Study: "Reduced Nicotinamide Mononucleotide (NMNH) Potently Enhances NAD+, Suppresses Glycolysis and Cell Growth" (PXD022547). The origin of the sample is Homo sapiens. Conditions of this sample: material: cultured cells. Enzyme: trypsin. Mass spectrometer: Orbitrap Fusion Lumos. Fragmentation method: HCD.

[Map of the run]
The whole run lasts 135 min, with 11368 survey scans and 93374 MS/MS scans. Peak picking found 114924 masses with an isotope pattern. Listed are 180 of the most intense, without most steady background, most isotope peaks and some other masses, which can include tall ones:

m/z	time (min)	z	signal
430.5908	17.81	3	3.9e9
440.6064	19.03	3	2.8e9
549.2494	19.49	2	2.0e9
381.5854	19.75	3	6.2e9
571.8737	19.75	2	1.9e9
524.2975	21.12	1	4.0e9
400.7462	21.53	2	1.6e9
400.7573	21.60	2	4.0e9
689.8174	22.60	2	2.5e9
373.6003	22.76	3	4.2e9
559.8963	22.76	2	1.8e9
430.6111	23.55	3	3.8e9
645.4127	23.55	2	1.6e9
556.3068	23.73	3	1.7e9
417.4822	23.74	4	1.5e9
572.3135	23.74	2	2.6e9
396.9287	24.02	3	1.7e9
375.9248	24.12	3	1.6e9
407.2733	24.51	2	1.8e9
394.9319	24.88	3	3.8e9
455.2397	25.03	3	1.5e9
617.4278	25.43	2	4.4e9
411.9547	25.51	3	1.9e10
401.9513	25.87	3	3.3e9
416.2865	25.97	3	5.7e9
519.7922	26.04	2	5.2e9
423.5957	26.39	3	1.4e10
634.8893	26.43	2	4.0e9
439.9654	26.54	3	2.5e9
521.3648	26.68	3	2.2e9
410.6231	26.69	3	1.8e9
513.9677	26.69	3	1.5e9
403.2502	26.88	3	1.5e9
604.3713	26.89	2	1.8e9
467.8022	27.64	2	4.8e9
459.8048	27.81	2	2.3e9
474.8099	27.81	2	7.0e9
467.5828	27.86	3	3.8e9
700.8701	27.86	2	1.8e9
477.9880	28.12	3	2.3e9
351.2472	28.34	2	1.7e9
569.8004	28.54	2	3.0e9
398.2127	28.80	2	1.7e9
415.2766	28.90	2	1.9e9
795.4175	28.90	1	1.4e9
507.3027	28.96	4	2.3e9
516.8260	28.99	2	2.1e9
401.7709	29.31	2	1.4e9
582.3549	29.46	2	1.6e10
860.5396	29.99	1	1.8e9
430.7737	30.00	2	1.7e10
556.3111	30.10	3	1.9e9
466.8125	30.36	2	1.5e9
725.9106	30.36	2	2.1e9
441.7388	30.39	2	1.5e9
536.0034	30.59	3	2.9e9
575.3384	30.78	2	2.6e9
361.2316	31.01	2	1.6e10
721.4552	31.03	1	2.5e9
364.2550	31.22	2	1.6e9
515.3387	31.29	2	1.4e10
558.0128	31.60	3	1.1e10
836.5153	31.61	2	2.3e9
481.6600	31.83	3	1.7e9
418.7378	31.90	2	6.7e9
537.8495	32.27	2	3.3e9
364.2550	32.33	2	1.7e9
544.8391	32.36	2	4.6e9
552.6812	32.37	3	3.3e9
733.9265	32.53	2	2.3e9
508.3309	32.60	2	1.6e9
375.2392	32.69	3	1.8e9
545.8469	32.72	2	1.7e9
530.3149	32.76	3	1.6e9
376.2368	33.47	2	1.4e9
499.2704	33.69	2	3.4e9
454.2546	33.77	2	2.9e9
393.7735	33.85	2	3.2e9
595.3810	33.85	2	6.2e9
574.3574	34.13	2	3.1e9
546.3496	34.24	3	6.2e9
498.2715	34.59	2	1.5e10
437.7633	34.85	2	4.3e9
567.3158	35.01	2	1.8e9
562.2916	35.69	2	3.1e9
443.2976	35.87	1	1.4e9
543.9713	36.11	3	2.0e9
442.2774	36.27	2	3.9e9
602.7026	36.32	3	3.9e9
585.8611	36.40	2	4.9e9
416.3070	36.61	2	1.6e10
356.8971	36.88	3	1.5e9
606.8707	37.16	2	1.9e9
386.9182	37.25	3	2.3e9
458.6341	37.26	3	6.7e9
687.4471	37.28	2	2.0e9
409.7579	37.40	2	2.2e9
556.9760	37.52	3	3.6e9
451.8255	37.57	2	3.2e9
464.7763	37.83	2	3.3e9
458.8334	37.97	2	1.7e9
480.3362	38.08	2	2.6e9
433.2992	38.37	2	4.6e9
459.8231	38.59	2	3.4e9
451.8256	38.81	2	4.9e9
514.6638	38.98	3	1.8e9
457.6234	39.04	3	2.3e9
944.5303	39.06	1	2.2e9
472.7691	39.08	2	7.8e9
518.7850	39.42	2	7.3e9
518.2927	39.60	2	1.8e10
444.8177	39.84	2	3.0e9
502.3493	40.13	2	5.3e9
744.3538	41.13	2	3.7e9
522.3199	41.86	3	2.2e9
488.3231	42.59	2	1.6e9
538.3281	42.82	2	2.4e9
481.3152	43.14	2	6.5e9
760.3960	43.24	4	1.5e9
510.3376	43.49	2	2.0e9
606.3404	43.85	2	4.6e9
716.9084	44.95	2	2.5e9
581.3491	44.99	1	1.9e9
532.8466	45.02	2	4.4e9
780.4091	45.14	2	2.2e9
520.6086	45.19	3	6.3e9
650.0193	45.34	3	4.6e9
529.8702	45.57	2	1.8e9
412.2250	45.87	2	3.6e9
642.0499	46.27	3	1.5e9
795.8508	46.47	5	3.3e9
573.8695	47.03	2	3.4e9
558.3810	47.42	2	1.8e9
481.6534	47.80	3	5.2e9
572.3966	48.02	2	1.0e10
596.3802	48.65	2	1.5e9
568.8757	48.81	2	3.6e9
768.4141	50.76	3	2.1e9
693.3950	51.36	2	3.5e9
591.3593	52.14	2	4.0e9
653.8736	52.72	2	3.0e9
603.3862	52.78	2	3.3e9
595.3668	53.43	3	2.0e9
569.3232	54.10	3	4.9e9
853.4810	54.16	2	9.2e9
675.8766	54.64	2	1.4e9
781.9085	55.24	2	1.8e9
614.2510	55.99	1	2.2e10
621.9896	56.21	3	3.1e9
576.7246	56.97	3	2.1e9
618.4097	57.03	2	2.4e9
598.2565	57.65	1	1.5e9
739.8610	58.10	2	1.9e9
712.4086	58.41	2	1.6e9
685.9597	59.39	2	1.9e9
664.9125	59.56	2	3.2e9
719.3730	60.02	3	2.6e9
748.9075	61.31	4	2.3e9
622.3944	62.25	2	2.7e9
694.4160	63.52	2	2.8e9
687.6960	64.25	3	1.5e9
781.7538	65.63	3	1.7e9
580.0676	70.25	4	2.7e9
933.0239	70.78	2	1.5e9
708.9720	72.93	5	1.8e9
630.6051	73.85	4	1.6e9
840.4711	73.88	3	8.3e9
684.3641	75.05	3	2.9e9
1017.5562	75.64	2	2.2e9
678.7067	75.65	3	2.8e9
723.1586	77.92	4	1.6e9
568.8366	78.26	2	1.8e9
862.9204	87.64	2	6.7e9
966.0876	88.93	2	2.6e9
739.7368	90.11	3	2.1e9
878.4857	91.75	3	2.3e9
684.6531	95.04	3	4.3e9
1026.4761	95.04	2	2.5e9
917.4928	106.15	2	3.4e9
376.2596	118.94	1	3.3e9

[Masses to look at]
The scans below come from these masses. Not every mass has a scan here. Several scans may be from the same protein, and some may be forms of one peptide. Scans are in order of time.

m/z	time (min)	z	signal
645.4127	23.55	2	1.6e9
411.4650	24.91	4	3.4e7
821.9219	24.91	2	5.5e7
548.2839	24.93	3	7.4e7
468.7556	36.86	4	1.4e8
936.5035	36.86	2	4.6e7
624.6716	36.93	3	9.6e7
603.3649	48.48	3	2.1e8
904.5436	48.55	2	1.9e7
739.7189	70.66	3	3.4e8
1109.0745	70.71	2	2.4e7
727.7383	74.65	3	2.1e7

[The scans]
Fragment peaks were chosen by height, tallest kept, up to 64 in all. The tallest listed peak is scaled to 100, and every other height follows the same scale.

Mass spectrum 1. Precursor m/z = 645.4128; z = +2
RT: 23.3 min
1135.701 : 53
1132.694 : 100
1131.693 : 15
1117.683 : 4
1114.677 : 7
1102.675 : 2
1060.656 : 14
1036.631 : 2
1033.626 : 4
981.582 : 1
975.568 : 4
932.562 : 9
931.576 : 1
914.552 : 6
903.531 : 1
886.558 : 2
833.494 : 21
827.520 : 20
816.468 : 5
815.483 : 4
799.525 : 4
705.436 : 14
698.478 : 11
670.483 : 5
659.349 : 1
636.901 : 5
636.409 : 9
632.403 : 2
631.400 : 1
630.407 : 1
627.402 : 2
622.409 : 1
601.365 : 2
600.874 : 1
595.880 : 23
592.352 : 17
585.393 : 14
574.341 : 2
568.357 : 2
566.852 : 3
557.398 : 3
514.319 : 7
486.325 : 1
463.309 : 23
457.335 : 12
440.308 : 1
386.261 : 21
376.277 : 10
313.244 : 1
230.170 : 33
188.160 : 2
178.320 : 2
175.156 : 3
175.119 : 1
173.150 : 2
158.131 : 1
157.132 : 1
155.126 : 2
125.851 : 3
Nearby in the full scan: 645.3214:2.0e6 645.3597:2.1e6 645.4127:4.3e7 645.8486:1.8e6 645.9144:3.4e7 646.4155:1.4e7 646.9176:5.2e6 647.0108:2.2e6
Top candidate: [TMT6plex]-KVGALESK[TMT6plex]
Conf.: 50%
Also possible: K[TMT6plex]VGALESK[TMT6plex], probability 40%
Positional isomers that this scan does not fully resolve.
From: Nuclear distribution protein nudE homolog 1 (NDE1, Q9NXR1) (or a close relative)
Fragment ions for the leading candidate:
- y1, 376.277
- y2, 463.309
- y3, 592.352
- y4, 705.436
- y6, 833.494
- y7, 932.562
- b2, 457.335
- b4, 585.393
- b5, 698.478
- b6, 827.520
- b7, 914.552
- y3-H2O, 574.341
- y6-H2O, 815.483
- y6-NH3, 816.468
- b2-NH3, 440.308
- a4, 557.398
- a5, 670.483
- a6, 799.525
- a7, 886.558
- parent-H2O 2+, 636.409
- parent-NH3 2+, 636.901
- tag ion, 230.170

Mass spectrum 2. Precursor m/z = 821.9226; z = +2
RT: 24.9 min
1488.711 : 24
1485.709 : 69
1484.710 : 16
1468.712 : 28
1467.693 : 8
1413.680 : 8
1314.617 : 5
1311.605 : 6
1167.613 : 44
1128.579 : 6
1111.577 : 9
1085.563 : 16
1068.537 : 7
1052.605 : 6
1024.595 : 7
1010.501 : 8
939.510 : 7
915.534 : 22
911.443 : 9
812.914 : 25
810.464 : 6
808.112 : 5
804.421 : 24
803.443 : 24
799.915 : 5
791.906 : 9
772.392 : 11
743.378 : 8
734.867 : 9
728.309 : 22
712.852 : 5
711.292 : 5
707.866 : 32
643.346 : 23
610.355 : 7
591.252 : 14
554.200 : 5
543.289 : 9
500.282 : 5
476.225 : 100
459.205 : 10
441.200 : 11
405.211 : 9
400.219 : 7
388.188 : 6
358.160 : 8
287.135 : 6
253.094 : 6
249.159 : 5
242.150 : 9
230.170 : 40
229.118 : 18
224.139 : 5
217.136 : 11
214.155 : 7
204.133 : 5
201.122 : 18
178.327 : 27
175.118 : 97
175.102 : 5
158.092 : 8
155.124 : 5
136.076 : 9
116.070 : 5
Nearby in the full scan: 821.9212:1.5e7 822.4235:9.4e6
Top candidate: VEETVK[TMT6plex]HDWDR
Conf.: 99%
From: Thioredoxin reductase 1, cytoplasmic (TXNRD1, Q16881)
Fragment ions:
- y1, 175.118
- y3, 476.225
- y4, 591.252
- y5, 728.309
- y6, 1085.563
- y6 2+, 543.289
- y8 2+, 643.346
- y9 2+, 707.866
- y10 2+, 772.392
- b2, 229.118
- b3, 358.160
- b4, 459.205
- b6, 915.534
- b8, 1167.613
- b10, 1468.712
- b10 2+, 734.867
- y1-NH3, 158.092
- y6-NH3, 1068.537
- b4-H2O, 441.200
- a2, 201.122
- parent-H2O 2+, 812.914
- internal HD, 253.094
- internal HDWD, 554.200
- internal K[TMT6plex]HD, 610.355
- tag ion, 230.170

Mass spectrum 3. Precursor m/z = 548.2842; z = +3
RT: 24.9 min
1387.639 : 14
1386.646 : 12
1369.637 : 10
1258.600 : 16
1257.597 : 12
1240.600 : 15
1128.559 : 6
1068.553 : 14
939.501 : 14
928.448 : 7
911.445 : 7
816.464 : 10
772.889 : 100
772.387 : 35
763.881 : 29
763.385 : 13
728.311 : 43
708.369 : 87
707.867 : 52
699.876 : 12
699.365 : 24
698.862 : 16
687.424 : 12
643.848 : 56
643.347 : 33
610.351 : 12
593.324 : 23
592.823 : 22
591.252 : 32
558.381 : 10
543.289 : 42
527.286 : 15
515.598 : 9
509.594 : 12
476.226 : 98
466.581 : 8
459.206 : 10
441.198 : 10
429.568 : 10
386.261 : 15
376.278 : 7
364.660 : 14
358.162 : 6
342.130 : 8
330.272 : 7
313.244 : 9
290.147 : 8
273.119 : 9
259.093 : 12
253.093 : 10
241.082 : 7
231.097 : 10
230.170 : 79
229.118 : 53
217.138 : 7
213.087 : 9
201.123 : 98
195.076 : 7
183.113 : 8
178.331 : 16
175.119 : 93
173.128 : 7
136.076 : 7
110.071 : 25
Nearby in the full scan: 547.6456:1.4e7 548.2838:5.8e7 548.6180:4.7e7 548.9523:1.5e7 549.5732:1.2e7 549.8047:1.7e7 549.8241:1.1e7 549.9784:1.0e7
The same neutral mass as scan 2, at another charge and at about the same time. Recurring here: that scan's y1, y3, y4, y5, y6 2+, y8 2+, y9 2+ and y10 2+.
Top candidate: VEETVK[TMT6plex]HDWDR
Conf.: 99%
From: Thioredoxin reductase 1, cytoplasmic (TXNRD1, Q16881)
Fragment ions:
- y1, 175.119
- y2, 290.147
- y3, 476.226
- y4, 591.252
- y5, 728.311
- y5 2+, 364.660
- y6 2+, 543.289
- y7 2+, 592.823
- y8 2+, 643.347
- y9 2+, 707.867
- y10 2+, 772.387
- b2, 229.118
- b3, 358.162
- b4, 459.206
- y2-NH3, 273.119
- y6-NH3, 1068.553
- y9-H2O 2+, 698.862
- y10-H2O 2+, 763.385
- y10-NH3 2+, 763.881
- b4-H2O, 441.198
- a2, 201.123
- internal ET-H2O, 213.087
- internal ET, 231.097
- internal EE-H2O, 241.082
- internal HD, 253.093
- internal EE, 259.093
- internal TVK[TMT6plex], 558.381
- internal K[TMT6plex]HD, 610.351
- internal ETVK[TMT6plex], 687.424
- H immonium, 110.071
- tag ion, 230.170
- y7 2+ M+1, 593.324
- y9-H2O 2+ M+1, 699.365
- y9 2+ M+1, 708.369

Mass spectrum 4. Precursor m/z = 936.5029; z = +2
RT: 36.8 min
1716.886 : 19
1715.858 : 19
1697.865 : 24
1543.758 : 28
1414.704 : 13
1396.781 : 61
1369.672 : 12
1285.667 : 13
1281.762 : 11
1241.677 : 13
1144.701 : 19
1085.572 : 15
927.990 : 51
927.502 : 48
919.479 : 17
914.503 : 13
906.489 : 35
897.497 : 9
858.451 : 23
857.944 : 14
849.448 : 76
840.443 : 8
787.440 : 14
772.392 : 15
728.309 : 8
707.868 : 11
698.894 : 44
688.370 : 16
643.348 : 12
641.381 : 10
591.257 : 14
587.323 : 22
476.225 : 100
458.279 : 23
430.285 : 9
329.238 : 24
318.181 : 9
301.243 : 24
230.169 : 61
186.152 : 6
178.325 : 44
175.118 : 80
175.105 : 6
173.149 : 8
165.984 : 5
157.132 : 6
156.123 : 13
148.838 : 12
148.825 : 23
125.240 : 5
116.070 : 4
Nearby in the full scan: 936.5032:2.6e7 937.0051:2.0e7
Relative to scan 3, the neutral mass is about 229.16 Da heavier. Shared peaks include scan 3's y1, y3, y4, y5, y8 2+, y9 2+ and y10 2+. Shifted by that mass: scan 3's b2 to 458.279, b3 to 587.323, b4 to 688.370.
Top candidate: [TMT6plex]-VEETVK[TMT6plex]HDWDR
Conf.: 99%
From: Thioredoxin reductase 1, cytoplasmic (TXNRD1, Q16881)
Fragment ions:
- y1, 175.118
- y3, 476.225
- y4, 591.257
- y5, 728.309
- y6, 1085.572
- y8, 1285.667
- y8 2+, 643.348
- y9, 1414.704
- y9 2+, 707.868
- y10, 1543.758
- y10 2+, 772.392
- b1, 329.238
- b2, 458.279
- b3, 587.323
- b4, 688.370
- b5, 787.440
- b6, 1144.701
- b7, 1281.762
- b7 2+, 641.381
- b8, 1396.781
- b8 2+, 698.894
- b10, 1697.865
- b10 2+, 849.448
- b10-H2O 2+, 840.443
- a1, 301.243
- a2, 430.285
- parent-H2O 2+, 927.502
- parent-NH3 2+, 927.990
- tag ion, 230.169

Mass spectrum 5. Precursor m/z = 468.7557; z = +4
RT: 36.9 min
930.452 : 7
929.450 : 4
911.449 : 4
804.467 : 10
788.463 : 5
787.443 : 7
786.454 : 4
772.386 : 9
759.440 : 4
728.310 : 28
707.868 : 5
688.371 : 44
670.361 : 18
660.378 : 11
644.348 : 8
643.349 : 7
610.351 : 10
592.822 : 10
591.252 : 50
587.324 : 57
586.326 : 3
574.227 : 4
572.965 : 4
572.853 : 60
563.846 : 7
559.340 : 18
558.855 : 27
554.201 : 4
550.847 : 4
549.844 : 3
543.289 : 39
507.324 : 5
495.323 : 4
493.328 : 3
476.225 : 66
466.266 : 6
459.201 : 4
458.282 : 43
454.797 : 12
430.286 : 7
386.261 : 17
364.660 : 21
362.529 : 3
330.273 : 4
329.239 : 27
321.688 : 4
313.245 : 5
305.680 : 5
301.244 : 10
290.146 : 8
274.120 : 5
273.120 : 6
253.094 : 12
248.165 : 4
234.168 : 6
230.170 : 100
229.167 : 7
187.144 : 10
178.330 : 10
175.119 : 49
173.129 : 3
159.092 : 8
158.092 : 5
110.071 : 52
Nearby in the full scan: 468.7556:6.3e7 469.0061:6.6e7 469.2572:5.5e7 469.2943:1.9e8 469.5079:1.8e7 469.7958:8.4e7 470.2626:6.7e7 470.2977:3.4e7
Same neutral mass as scan 4, in a different charge state and at about the same time. The peaks in common include scan 4's b5, y1, y3, y4, y5, y8 2+, y9 2+ and y10 2+.
Top candidate: [TMT6plex]-VEETVK[TMT6plex]HDWDR
Conf.: 99%
From: Thioredoxin reductase 1, cytoplasmic (TXNRD1, Q16881)
Fragment ions:
- y1, 175.119
- y2, 290.146
- y3, 476.225
- y4, 591.252
- y5, 728.310
- y5 2+, 364.660
- y6 2+, 543.289
- y6 3+, 362.529
- y7 2+, 592.822
- y8 2+, 643.349
- y9 2+, 707.868
- y10 2+, 772.386
- b1, 329.239
- b2, 458.282
- b3, 587.324
- b4, 688.371
- b5, 787.443
- b6 2+, 572.853
- b8 3+, 466.266
- y1-NH3, 158.092
- y2-NH3, 273.120
- y3-NH3, 459.201
- y4-NH3, 574.227
- b4-H2O, 670.361
- b6-H2O 2+, 563.846
- a1, 301.244
- a2, 430.286
- a4, 660.378
- a5, 759.440
- internal HD, 253.094
- internal K[TMT6plex]H, 495.323
- internal HDWD, 554.201
- internal K[TMT6plex]HD, 610.351
- H immonium, 110.071
- W immonium, 159.092
- tag ion, 230.170

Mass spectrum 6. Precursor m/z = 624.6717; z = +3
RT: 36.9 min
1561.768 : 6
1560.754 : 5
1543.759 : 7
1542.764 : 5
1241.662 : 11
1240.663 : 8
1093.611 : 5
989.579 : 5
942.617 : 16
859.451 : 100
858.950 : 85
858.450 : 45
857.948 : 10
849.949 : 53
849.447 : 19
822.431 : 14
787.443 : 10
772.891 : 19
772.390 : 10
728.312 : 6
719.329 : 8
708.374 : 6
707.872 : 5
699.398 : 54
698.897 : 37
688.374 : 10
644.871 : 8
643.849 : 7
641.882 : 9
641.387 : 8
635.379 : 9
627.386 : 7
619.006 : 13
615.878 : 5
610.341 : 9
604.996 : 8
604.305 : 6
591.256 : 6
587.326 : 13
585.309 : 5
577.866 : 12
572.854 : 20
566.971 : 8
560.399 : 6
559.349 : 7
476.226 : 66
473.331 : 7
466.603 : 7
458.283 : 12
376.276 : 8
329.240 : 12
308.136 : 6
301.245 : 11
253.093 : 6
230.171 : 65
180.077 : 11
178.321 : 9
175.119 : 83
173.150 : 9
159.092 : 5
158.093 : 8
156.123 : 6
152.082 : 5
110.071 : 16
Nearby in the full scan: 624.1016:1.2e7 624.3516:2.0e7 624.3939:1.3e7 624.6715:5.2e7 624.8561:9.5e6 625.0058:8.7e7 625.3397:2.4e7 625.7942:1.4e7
Same neutral mass as scan 5, in a different charge state and at about the same time. Shared peaks include scan 5's b5, b6 2+, y1, y3, y4, y5, y9 2+ and y10 2+.
Top candidate: [TMT6plex]-VEETVK[TMT6plex]HDWDR
Conf.: 99%
From: Thioredoxin reductase 1, cytoplasmic (TXNRD1, Q16881)
Fragment ions:
- y1, 175.119
- y3, 476.226
- y4, 591.256
- y5, 728.312
- y9 2+, 707.872
- y10, 1543.759
- y10 2+, 772.390
- b1, 329.240
- b2, 458.283
- b3, 587.326
- b4, 688.374
- b5, 787.443
- b6 2+, 572.854
- b7 2+, 641.387
- b8 2+, 698.897
- b10 2+, 849.447
- y1-NH3, 158.093
- a1, 301.245
- H immonium, 110.071
- W immonium, 159.092
- tag ion, 230.171
- b8 2+ M+1, 699.398
- y9 2+ M+1, 708.374

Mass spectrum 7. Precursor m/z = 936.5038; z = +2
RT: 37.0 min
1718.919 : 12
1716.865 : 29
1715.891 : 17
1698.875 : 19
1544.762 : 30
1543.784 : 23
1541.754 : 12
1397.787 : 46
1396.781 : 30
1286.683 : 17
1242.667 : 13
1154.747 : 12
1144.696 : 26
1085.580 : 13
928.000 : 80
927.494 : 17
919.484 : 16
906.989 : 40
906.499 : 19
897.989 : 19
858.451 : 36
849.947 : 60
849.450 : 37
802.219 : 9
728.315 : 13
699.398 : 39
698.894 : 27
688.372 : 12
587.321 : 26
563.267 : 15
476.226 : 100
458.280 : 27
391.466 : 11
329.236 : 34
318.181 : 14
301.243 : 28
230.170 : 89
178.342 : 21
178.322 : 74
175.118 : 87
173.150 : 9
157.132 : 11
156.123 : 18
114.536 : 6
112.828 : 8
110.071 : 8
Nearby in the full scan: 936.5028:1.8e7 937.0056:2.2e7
Same neutral mass as scan 6, in a different charge state and at about the same time. Shared peaks include that scan's b3, b4, b8 2+, b10 2+, y1, y3, y5 and y10.
Top candidate: [TMT6plex]-VEETVK[TMT6plex]HDWDR
Conf.: 99%
From: Thioredoxin reductase 1, cytoplasmic (TXNRD1, Q16881)
Fragment ions:
- y1, 175.118
- y3, 476.226
- y5, 728.315
- y6, 1085.580
- y10, 1543.784
- b1, 329.236
- b2, 458.280
- b3, 587.321
- b4, 688.372
- b6, 1144.696
- b8, 1396.781
- b8 2+, 698.894
- b10 2+, 849.450
- a1, 301.243
- parent-H2O 2+, 927.494
- parent-NH3 2+, 928.000
- H immonium, 110.071
- tag ion, 230.170
- b8 2+ M+1, 699.398
- b10 2+ M+1, 849.947
- b8 M+1, 1397.787

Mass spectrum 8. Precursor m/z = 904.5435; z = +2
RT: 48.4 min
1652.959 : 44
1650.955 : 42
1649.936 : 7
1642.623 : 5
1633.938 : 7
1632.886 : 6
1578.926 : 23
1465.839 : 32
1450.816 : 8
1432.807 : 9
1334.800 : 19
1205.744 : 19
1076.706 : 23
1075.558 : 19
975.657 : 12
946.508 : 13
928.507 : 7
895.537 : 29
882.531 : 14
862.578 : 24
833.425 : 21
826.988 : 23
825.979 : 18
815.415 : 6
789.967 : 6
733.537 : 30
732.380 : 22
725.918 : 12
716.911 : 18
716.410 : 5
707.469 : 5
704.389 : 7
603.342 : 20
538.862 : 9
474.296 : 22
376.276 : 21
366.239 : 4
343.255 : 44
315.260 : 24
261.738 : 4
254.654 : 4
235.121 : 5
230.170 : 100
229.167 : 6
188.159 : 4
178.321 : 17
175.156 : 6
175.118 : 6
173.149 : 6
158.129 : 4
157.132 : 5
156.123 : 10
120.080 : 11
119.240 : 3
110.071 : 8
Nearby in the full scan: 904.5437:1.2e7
Top candidate: [TMT6plex]-MELETIK[TMT6plex]EK[TMT6plex]
Conf.: 90%
From: Nuclear distribution protein nudE homolog 1 (NDE1, Q9NXR1)
Fragment ions:
- y1, 376.276
- y3, 862.578
- y4, 975.657
- y5, 1076.706
- y5 2+, 538.862
- y6, 1205.744
- b3, 603.342
- b4, 732.380
- b5, 833.425
- b6, 946.508
- b8, 1432.807
- b8 2+, 716.911
- b5-H2O, 815.415
- b6-H2O, 928.507
- a4, 704.389
- parent-H2O 2+, 895.537
- tag ion, 230.170

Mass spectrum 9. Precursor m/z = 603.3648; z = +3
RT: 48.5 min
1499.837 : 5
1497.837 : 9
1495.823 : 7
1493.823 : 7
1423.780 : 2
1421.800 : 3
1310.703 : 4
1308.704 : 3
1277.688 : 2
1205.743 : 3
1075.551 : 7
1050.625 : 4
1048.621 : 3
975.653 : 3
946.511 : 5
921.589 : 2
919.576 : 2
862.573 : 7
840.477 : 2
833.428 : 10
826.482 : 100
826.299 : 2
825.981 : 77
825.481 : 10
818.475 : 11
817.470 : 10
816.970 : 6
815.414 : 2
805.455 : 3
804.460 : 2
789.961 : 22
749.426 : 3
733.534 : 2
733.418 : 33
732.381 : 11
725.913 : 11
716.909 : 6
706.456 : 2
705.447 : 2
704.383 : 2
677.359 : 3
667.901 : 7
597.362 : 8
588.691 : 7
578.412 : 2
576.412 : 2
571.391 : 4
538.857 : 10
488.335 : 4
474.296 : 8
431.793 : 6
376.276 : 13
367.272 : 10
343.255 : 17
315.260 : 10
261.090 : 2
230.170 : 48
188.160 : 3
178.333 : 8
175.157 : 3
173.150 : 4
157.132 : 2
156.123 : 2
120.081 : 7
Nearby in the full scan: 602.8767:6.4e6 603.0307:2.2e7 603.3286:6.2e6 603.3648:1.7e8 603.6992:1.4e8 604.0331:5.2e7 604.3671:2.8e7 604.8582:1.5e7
The same neutral mass as scan 8, in a different charge state and at about the same time. Shared peaks include that scan's b5, b6, b8 2+, y1, y3, y4, y5 2+ and y6.
Top candidate: [TMT6plex]-MELETIK[TMT6plex]EK[TMT6plex]
Conf.: 70%
Also possible: [TMT6plex]-MELETIEK[TMT6plex]K[TMT6plex], probability 15%; another sequence or form, probability 15%
These differ by one swap of neighbours.
From: Nuclear distribution protein nudE homolog 1 (NDE1, Q9NXR1), if the peptide is right
Fragment ions for the leading candidate:
- y1, 376.276
- y3, 862.573
- y3 2+, 431.793
- y4, 975.653
- y4 2+, 488.335
- y5 2+, 538.857
- y6, 1205.743
- b4, 732.381
- b5, 833.428
- b6, 946.511
- b8 2+, 716.909
- b5-H2O, 815.414
- a4, 704.383
- parent-H2O 3+, 597.362
- tag ion, 230.170

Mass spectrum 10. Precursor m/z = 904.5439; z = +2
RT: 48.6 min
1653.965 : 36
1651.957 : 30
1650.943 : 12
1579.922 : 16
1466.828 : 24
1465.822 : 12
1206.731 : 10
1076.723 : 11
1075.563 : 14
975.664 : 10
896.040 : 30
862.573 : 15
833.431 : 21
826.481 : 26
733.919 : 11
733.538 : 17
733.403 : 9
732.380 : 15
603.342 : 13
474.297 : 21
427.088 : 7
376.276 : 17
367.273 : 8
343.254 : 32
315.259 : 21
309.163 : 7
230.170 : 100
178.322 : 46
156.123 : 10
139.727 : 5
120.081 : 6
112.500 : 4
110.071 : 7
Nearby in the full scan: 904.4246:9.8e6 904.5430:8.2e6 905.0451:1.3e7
The same precursor as scan 8 and at about the same time. Shared peaks include scan 8's b3, b4, b5, y1, y3, y4 and y5.
Top candidate: [TMT6plex]-MELETIK[TMT6plex]EK[TMT6plex]
Conf.: 70%
Also possible: [TMT6plex]-MELETIEK[TMT6plex]K[TMT6plex], probability 30%
These differ by one swap of neighbours.
From: Nuclear distribution protein nudE homolog 1 (NDE1, Q9NXR1), if the peptide is right
Fragment ions for the leading candidate:
- y1, 376.276
- y3, 862.573
- y4, 975.664
- y5, 1076.723
- b3, 603.342
- b4, 732.380
- b5, 833.431
- parent-NH3 2+, 896.040
- tag ion, 230.170

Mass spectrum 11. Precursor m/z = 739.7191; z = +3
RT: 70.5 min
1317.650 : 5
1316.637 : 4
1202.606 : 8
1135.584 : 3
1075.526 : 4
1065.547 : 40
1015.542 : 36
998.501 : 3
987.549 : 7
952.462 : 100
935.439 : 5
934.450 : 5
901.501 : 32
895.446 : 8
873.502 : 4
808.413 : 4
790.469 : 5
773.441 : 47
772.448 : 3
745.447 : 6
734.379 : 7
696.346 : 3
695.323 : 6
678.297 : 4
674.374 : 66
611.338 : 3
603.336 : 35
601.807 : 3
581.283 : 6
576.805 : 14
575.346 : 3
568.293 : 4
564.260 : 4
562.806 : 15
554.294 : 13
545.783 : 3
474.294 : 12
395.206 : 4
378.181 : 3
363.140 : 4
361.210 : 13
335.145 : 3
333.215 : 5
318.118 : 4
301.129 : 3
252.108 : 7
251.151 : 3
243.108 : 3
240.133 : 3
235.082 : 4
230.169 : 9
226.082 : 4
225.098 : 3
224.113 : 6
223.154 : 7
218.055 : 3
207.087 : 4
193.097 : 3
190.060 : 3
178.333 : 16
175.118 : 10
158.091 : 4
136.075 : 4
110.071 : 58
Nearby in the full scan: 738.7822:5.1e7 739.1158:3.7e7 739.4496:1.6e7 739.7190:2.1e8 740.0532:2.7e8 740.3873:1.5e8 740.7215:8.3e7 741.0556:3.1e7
Top candidate: [TMT6plex]-MIEAVQNHIGSLNWGYR
Conf.: 99%
From: Thioredoxin reductase 1, cytoplasmic (TXNRD1, Q16881)
Fragment ions:
- y1, 175.118
- y3, 395.206
- y4, 581.283
- y5, 695.323
- y6, 808.413
- y7, 895.446
- y8, 952.462
- y9, 1065.547
- y10, 1202.606
- y10 2+, 601.807
- y11, 1316.637
- b1, 361.210
- b2, 474.294
- b3, 603.336
- b4, 674.374
- b5, 773.441
- b6, 901.501
- b7, 1015.542
- b8 2+, 576.805
- y1-NH3, 158.091
- y3-NH3, 378.181
- y4-NH3, 564.260
- y5-NH3, 678.297
- y8-H2O, 934.450
- y8-NH3, 935.439
- b8-NH3, 1135.584
- b8-NH3 2+, 568.293
- a1, 333.215
- a3, 575.346
- a5, 745.447
- a6, 873.502
- a7, 987.549
- internal HI-CO, 223.154
- internal NH-CO, 224.113
- internal QN, 243.108
- internal HI, 251.151
- internal NH, 252.108
- internal NW, 301.129
- H immonium, 110.071
- Y immonium, 136.075
- tag ion, 230.169
- y11 M+1, 1317.650

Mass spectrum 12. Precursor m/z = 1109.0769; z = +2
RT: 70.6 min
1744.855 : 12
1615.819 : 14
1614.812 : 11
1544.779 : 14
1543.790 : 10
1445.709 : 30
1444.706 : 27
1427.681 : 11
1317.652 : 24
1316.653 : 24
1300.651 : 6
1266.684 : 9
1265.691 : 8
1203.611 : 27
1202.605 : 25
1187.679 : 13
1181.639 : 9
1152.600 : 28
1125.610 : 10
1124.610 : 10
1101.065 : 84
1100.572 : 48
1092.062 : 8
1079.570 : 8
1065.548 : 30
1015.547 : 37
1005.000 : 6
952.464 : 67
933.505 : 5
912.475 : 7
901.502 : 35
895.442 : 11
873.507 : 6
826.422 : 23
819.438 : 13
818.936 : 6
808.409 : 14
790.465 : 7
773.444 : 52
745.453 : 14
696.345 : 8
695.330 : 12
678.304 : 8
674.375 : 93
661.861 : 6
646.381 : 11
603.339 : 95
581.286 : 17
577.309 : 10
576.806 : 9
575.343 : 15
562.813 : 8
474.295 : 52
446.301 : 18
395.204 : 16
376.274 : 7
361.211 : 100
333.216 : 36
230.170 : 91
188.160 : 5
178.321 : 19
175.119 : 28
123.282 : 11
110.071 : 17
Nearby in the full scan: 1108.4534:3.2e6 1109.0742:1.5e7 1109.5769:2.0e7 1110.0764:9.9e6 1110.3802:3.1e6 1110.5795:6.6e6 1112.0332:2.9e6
Same neutral mass as scan 11, in a different charge state and at about the same time. Recurring here: scan 11's y4, y5, y6, y7, y8, y9, y10 and y11.
Top candidate: [TMT6plex]-MIEAVQNHIGSLNWGYR
Conf.: 99%
From: Thioredoxin reductase 1, cytoplasmic (TXNRD1, Q16881)
Fragment ions:
- y1, 175.119
- y3, 395.204
- y4, 581.286
- y5, 695.330
- y6, 808.409
- y7, 895.442
- y8, 952.464
- y9, 1065.548
- y10, 1202.605
- y11, 1316.653
- y12, 1444.706
- y13, 1543.790
- y14, 1614.812
- b1, 361.211
- b2, 474.295
- b3, 603.339
- b4, 674.375
- b5, 773.444
- b6, 901.502
- b7, 1015.547
- b8, 1152.600
- b8 2+, 576.806
- b9, 1265.691
- b10 2+, 661.861
- b13 2+, 818.936
- y5-NH3, 678.304
- y12-NH3, 1427.681
- a1, 333.216
- a2, 446.301
- a3, 575.343
- a4, 646.381
- a5, 745.453
- a6, 873.507
- a8, 1124.610
- parent-NH3 2+, 1100.572
- H immonium, 110.071
- tag ion, 230.170
- b8 2+ M+1, 577.309
- parent-NH3 2+ M+1, 1101.065
- a8 M+1, 1125.610
- y10 M+1, 1203.611
- b9 M+1, 1266.684
- y11 M+1, 1317.652
- y12 M+1, 1445.709
- y14 M+1, 1615.819

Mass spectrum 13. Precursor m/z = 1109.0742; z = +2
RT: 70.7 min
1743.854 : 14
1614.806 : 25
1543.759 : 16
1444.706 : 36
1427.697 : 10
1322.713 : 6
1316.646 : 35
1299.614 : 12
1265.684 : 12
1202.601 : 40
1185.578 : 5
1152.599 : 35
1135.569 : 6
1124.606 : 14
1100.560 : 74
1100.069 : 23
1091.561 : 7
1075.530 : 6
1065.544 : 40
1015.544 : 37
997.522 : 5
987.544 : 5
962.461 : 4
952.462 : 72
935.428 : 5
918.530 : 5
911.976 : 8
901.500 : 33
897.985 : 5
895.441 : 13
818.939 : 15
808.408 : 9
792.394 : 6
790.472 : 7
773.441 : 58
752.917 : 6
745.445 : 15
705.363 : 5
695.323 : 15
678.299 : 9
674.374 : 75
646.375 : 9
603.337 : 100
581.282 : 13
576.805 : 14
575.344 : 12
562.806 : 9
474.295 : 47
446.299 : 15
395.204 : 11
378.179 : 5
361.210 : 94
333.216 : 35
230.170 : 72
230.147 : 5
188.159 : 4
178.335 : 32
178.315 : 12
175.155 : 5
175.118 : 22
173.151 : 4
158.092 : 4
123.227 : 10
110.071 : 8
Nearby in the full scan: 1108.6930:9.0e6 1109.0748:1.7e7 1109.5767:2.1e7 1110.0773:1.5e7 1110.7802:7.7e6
Same neutral mass as scan 11, at another charge and at about the same time. Shared peaks include scan 11's y4, y5, y6, y7, y8, y9, y10 and y11.
Top candidate: [TMT6plex]-MIEAVQNHIGSLNWGYR
Conf.: 99%
From: Thioredoxin reductase 1, cytoplasmic (TXNRD1, Q16881)
Fragment ions:
- y1, 175.118
- y3, 395.204
- y4, 581.282
- y5, 695.323
- y6, 808.408
- y7, 895.441
- y8, 952.462
- y9, 1065.544
- y10, 1202.601
- y11, 1316.646
- y12, 1444.706
- y14, 1614.806
- y15, 1743.854
- b1, 361.210
- b2, 474.295
- b3, 603.337
- b4, 674.374
- b5, 773.441
- b6, 901.500
- b7, 1015.544
- b8, 1152.599
- b8 2+, 576.805
- b9, 1265.684
- b10, 1322.713
- b13 2+, 818.939
- b14 2+, 911.976
- y1-NH3, 158.092
- y3-NH3, 378.179
- y5-NH3, 678.299
- y8-NH3, 935.428
- y10-NH3, 1185.578
- y11-NH3, 1299.614
- b8-NH3, 1135.569
- a1, 333.216
- a2, 446.299
- a3, 575.344
- a4, 646.375
- a5, 745.445
- a7, 987.544
- a8, 1124.606
- parent-H2O 2+, 1100.069
- parent-NH3 2+, 1100.560
- H immonium, 110.071
- tag ion, 230.170

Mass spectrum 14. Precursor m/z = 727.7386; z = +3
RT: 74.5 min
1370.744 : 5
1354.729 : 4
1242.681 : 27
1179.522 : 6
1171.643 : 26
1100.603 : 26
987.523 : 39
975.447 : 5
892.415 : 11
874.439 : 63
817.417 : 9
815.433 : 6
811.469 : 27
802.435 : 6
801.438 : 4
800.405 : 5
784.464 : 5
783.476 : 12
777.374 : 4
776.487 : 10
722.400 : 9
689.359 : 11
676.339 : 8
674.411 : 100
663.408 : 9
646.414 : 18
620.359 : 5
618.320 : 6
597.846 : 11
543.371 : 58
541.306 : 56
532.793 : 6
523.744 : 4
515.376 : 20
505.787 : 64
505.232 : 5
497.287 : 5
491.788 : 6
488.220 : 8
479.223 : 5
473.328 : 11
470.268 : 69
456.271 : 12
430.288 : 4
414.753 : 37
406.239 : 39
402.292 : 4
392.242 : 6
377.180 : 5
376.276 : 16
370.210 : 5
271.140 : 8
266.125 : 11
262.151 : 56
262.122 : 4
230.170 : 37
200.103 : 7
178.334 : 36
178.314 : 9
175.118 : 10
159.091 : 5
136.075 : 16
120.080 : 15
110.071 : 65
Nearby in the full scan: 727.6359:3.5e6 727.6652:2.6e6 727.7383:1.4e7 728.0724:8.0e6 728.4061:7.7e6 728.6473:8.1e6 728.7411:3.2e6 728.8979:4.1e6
Top candidate: [TMT6plex]-K[Lactyl]LMHQAALLGQALQDSR
Conf.: 75%
Also possible: another sequence or form, probability 25%
From: Thioredoxin reductase 1, cytoplasmic (TXNRD1, Q16881), if the peptide is right
Fragment ions:
- y1, 175.118
- y2, 262.151
- y3, 377.180
- y4, 505.232
- y5, 618.320
- y6, 689.359
- y7, 817.417
- y8, 874.439
- y9, 987.523
- y10, 1100.603
- y11, 1171.643
- y12, 1242.681
- y13, 1370.744
- b1, 430.288
- b2, 543.371
- b3, 674.411
- b4, 811.469
- b4 2+, 406.239
- b5 2+, 470.268
- b6 2+, 505.787
- b7 2+, 541.306
- b8 2+, 597.846
- b7-NH3 2+, 532.793
- a1, 402.292
- a2, 515.376
- a3, 646.414
- a4, 783.476
- internal QA, 200.103
- internal HQ, 266.125
- internal QAA, 271.140
- internal LGQA, 370.210
- H immonium, 110.071
- tag ion, 230.170

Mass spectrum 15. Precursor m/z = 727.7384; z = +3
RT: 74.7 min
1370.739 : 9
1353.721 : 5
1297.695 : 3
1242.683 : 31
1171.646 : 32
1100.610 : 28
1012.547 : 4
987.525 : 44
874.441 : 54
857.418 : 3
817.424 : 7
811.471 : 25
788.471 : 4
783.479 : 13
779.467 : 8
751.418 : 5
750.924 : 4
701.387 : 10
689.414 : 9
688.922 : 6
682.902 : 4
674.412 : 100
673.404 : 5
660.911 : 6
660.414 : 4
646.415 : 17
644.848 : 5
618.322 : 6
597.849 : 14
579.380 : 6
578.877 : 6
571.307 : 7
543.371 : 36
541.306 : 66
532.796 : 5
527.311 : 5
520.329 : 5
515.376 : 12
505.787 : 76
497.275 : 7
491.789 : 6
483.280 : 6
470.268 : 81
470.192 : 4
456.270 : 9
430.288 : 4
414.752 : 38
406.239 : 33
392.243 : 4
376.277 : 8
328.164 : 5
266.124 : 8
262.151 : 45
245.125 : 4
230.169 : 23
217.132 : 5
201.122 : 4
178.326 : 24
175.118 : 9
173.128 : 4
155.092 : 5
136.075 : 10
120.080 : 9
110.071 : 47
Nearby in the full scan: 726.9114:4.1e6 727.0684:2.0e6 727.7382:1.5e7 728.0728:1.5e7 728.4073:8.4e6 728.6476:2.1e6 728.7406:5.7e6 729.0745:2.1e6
Top candidate: [TMT6plex]-K[Lactyl]LMHQAALLGQALQDSR
Conf.: 75%
Also possible: another sequence or form, probability 25%
From: Thioredoxin reductase 1, cytoplasmic (TXNRD1, Q16881), if the peptide is right
Fragment ions:
- y1, 175.118
- y2, 262.151
- y5, 618.322
- y7, 817.424
- y8, 874.441
- y9, 987.525
- y10, 1100.610
- y11, 1171.646
- y12, 1242.683
- y13, 1370.739
- b1, 430.288
- b2, 543.371
- b3, 674.412
- b4, 811.471
- b4 2+, 406.239
- b5 2+, 470.268
- b6 2+, 505.787
- b7 2+, 541.306
- b8 2+, 597.849
- b10 2+, 682.902
- y2-NH3, 245.125
- y8-NH3, 857.418
- y13-NH3, 1353.721
- b6-NH3 2+, 497.275
- b7-NH3 2+, 532.796
- a2, 515.376
- a3, 646.415
- a4, 783.479
- internal HQ, 266.124
- H immonium, 110.071
- tag ion, 230.169

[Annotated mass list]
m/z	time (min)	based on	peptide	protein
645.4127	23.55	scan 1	[TMT6plex]-KVGALESK[TMT6plex] (site uncertain)	NDE1 (or a close relative)
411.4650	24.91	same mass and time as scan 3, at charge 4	VEETVK[TMT6plex]HDWDR	TXNRD1
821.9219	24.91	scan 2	VEETVK[TMT6plex]HDWDR	TXNRD1
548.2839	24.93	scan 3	VEETVK[TMT6plex]HDWDR	TXNRD1
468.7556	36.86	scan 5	[TMT6plex]-VEETVK[TMT6plex]HDWDR	TXNRD1
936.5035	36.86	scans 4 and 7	[TMT6plex]-VEETVK[TMT6plex]HDWDR	TXNRD1
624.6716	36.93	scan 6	[TMT6plex]-VEETVK[TMT6plex]HDWDR	TXNRD1
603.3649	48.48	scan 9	[TMT6plex]-MELETIK[TMT6plex]EK[TMT6plex] (uncertain)	NDE1, if the peptide is right
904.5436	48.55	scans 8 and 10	[TMT6plex]-MELETIK[TMT6plex]EK[TMT6plex]	NDE1
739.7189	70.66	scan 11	[TMT6plex]-MIEAVQNHIGSLNWGYR	TXNRD1
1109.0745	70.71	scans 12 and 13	[TMT6plex]-MIEAVQNHIGSLNWGYR	TXNRD1
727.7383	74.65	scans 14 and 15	[TMT6plex]-K[Lactyl]LMHQAALLGQALQDSR (uncertain)	TXNRD1, if the peptide is right

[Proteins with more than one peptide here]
- Scans 1 and 8: 2 peptides of Nuclear distribution protein nudE homolog 1 (NDE1, Q9NXR1). These scans cover residues 73-81 and 263-270 of its 335 residues. 1 of the peptides could also come from a close relative. Scans 9 and 10 may belong here too.
- Scans 2, 3, 4, 5, 6, 7, 11, 12 and 13: 2 peptides of Thioredoxin reductase 1, cytoplasmic (TXNRD1, Q16881). These scans cover residues 240-267 of its 649 residues. Scans 14 and 15 may belong here too.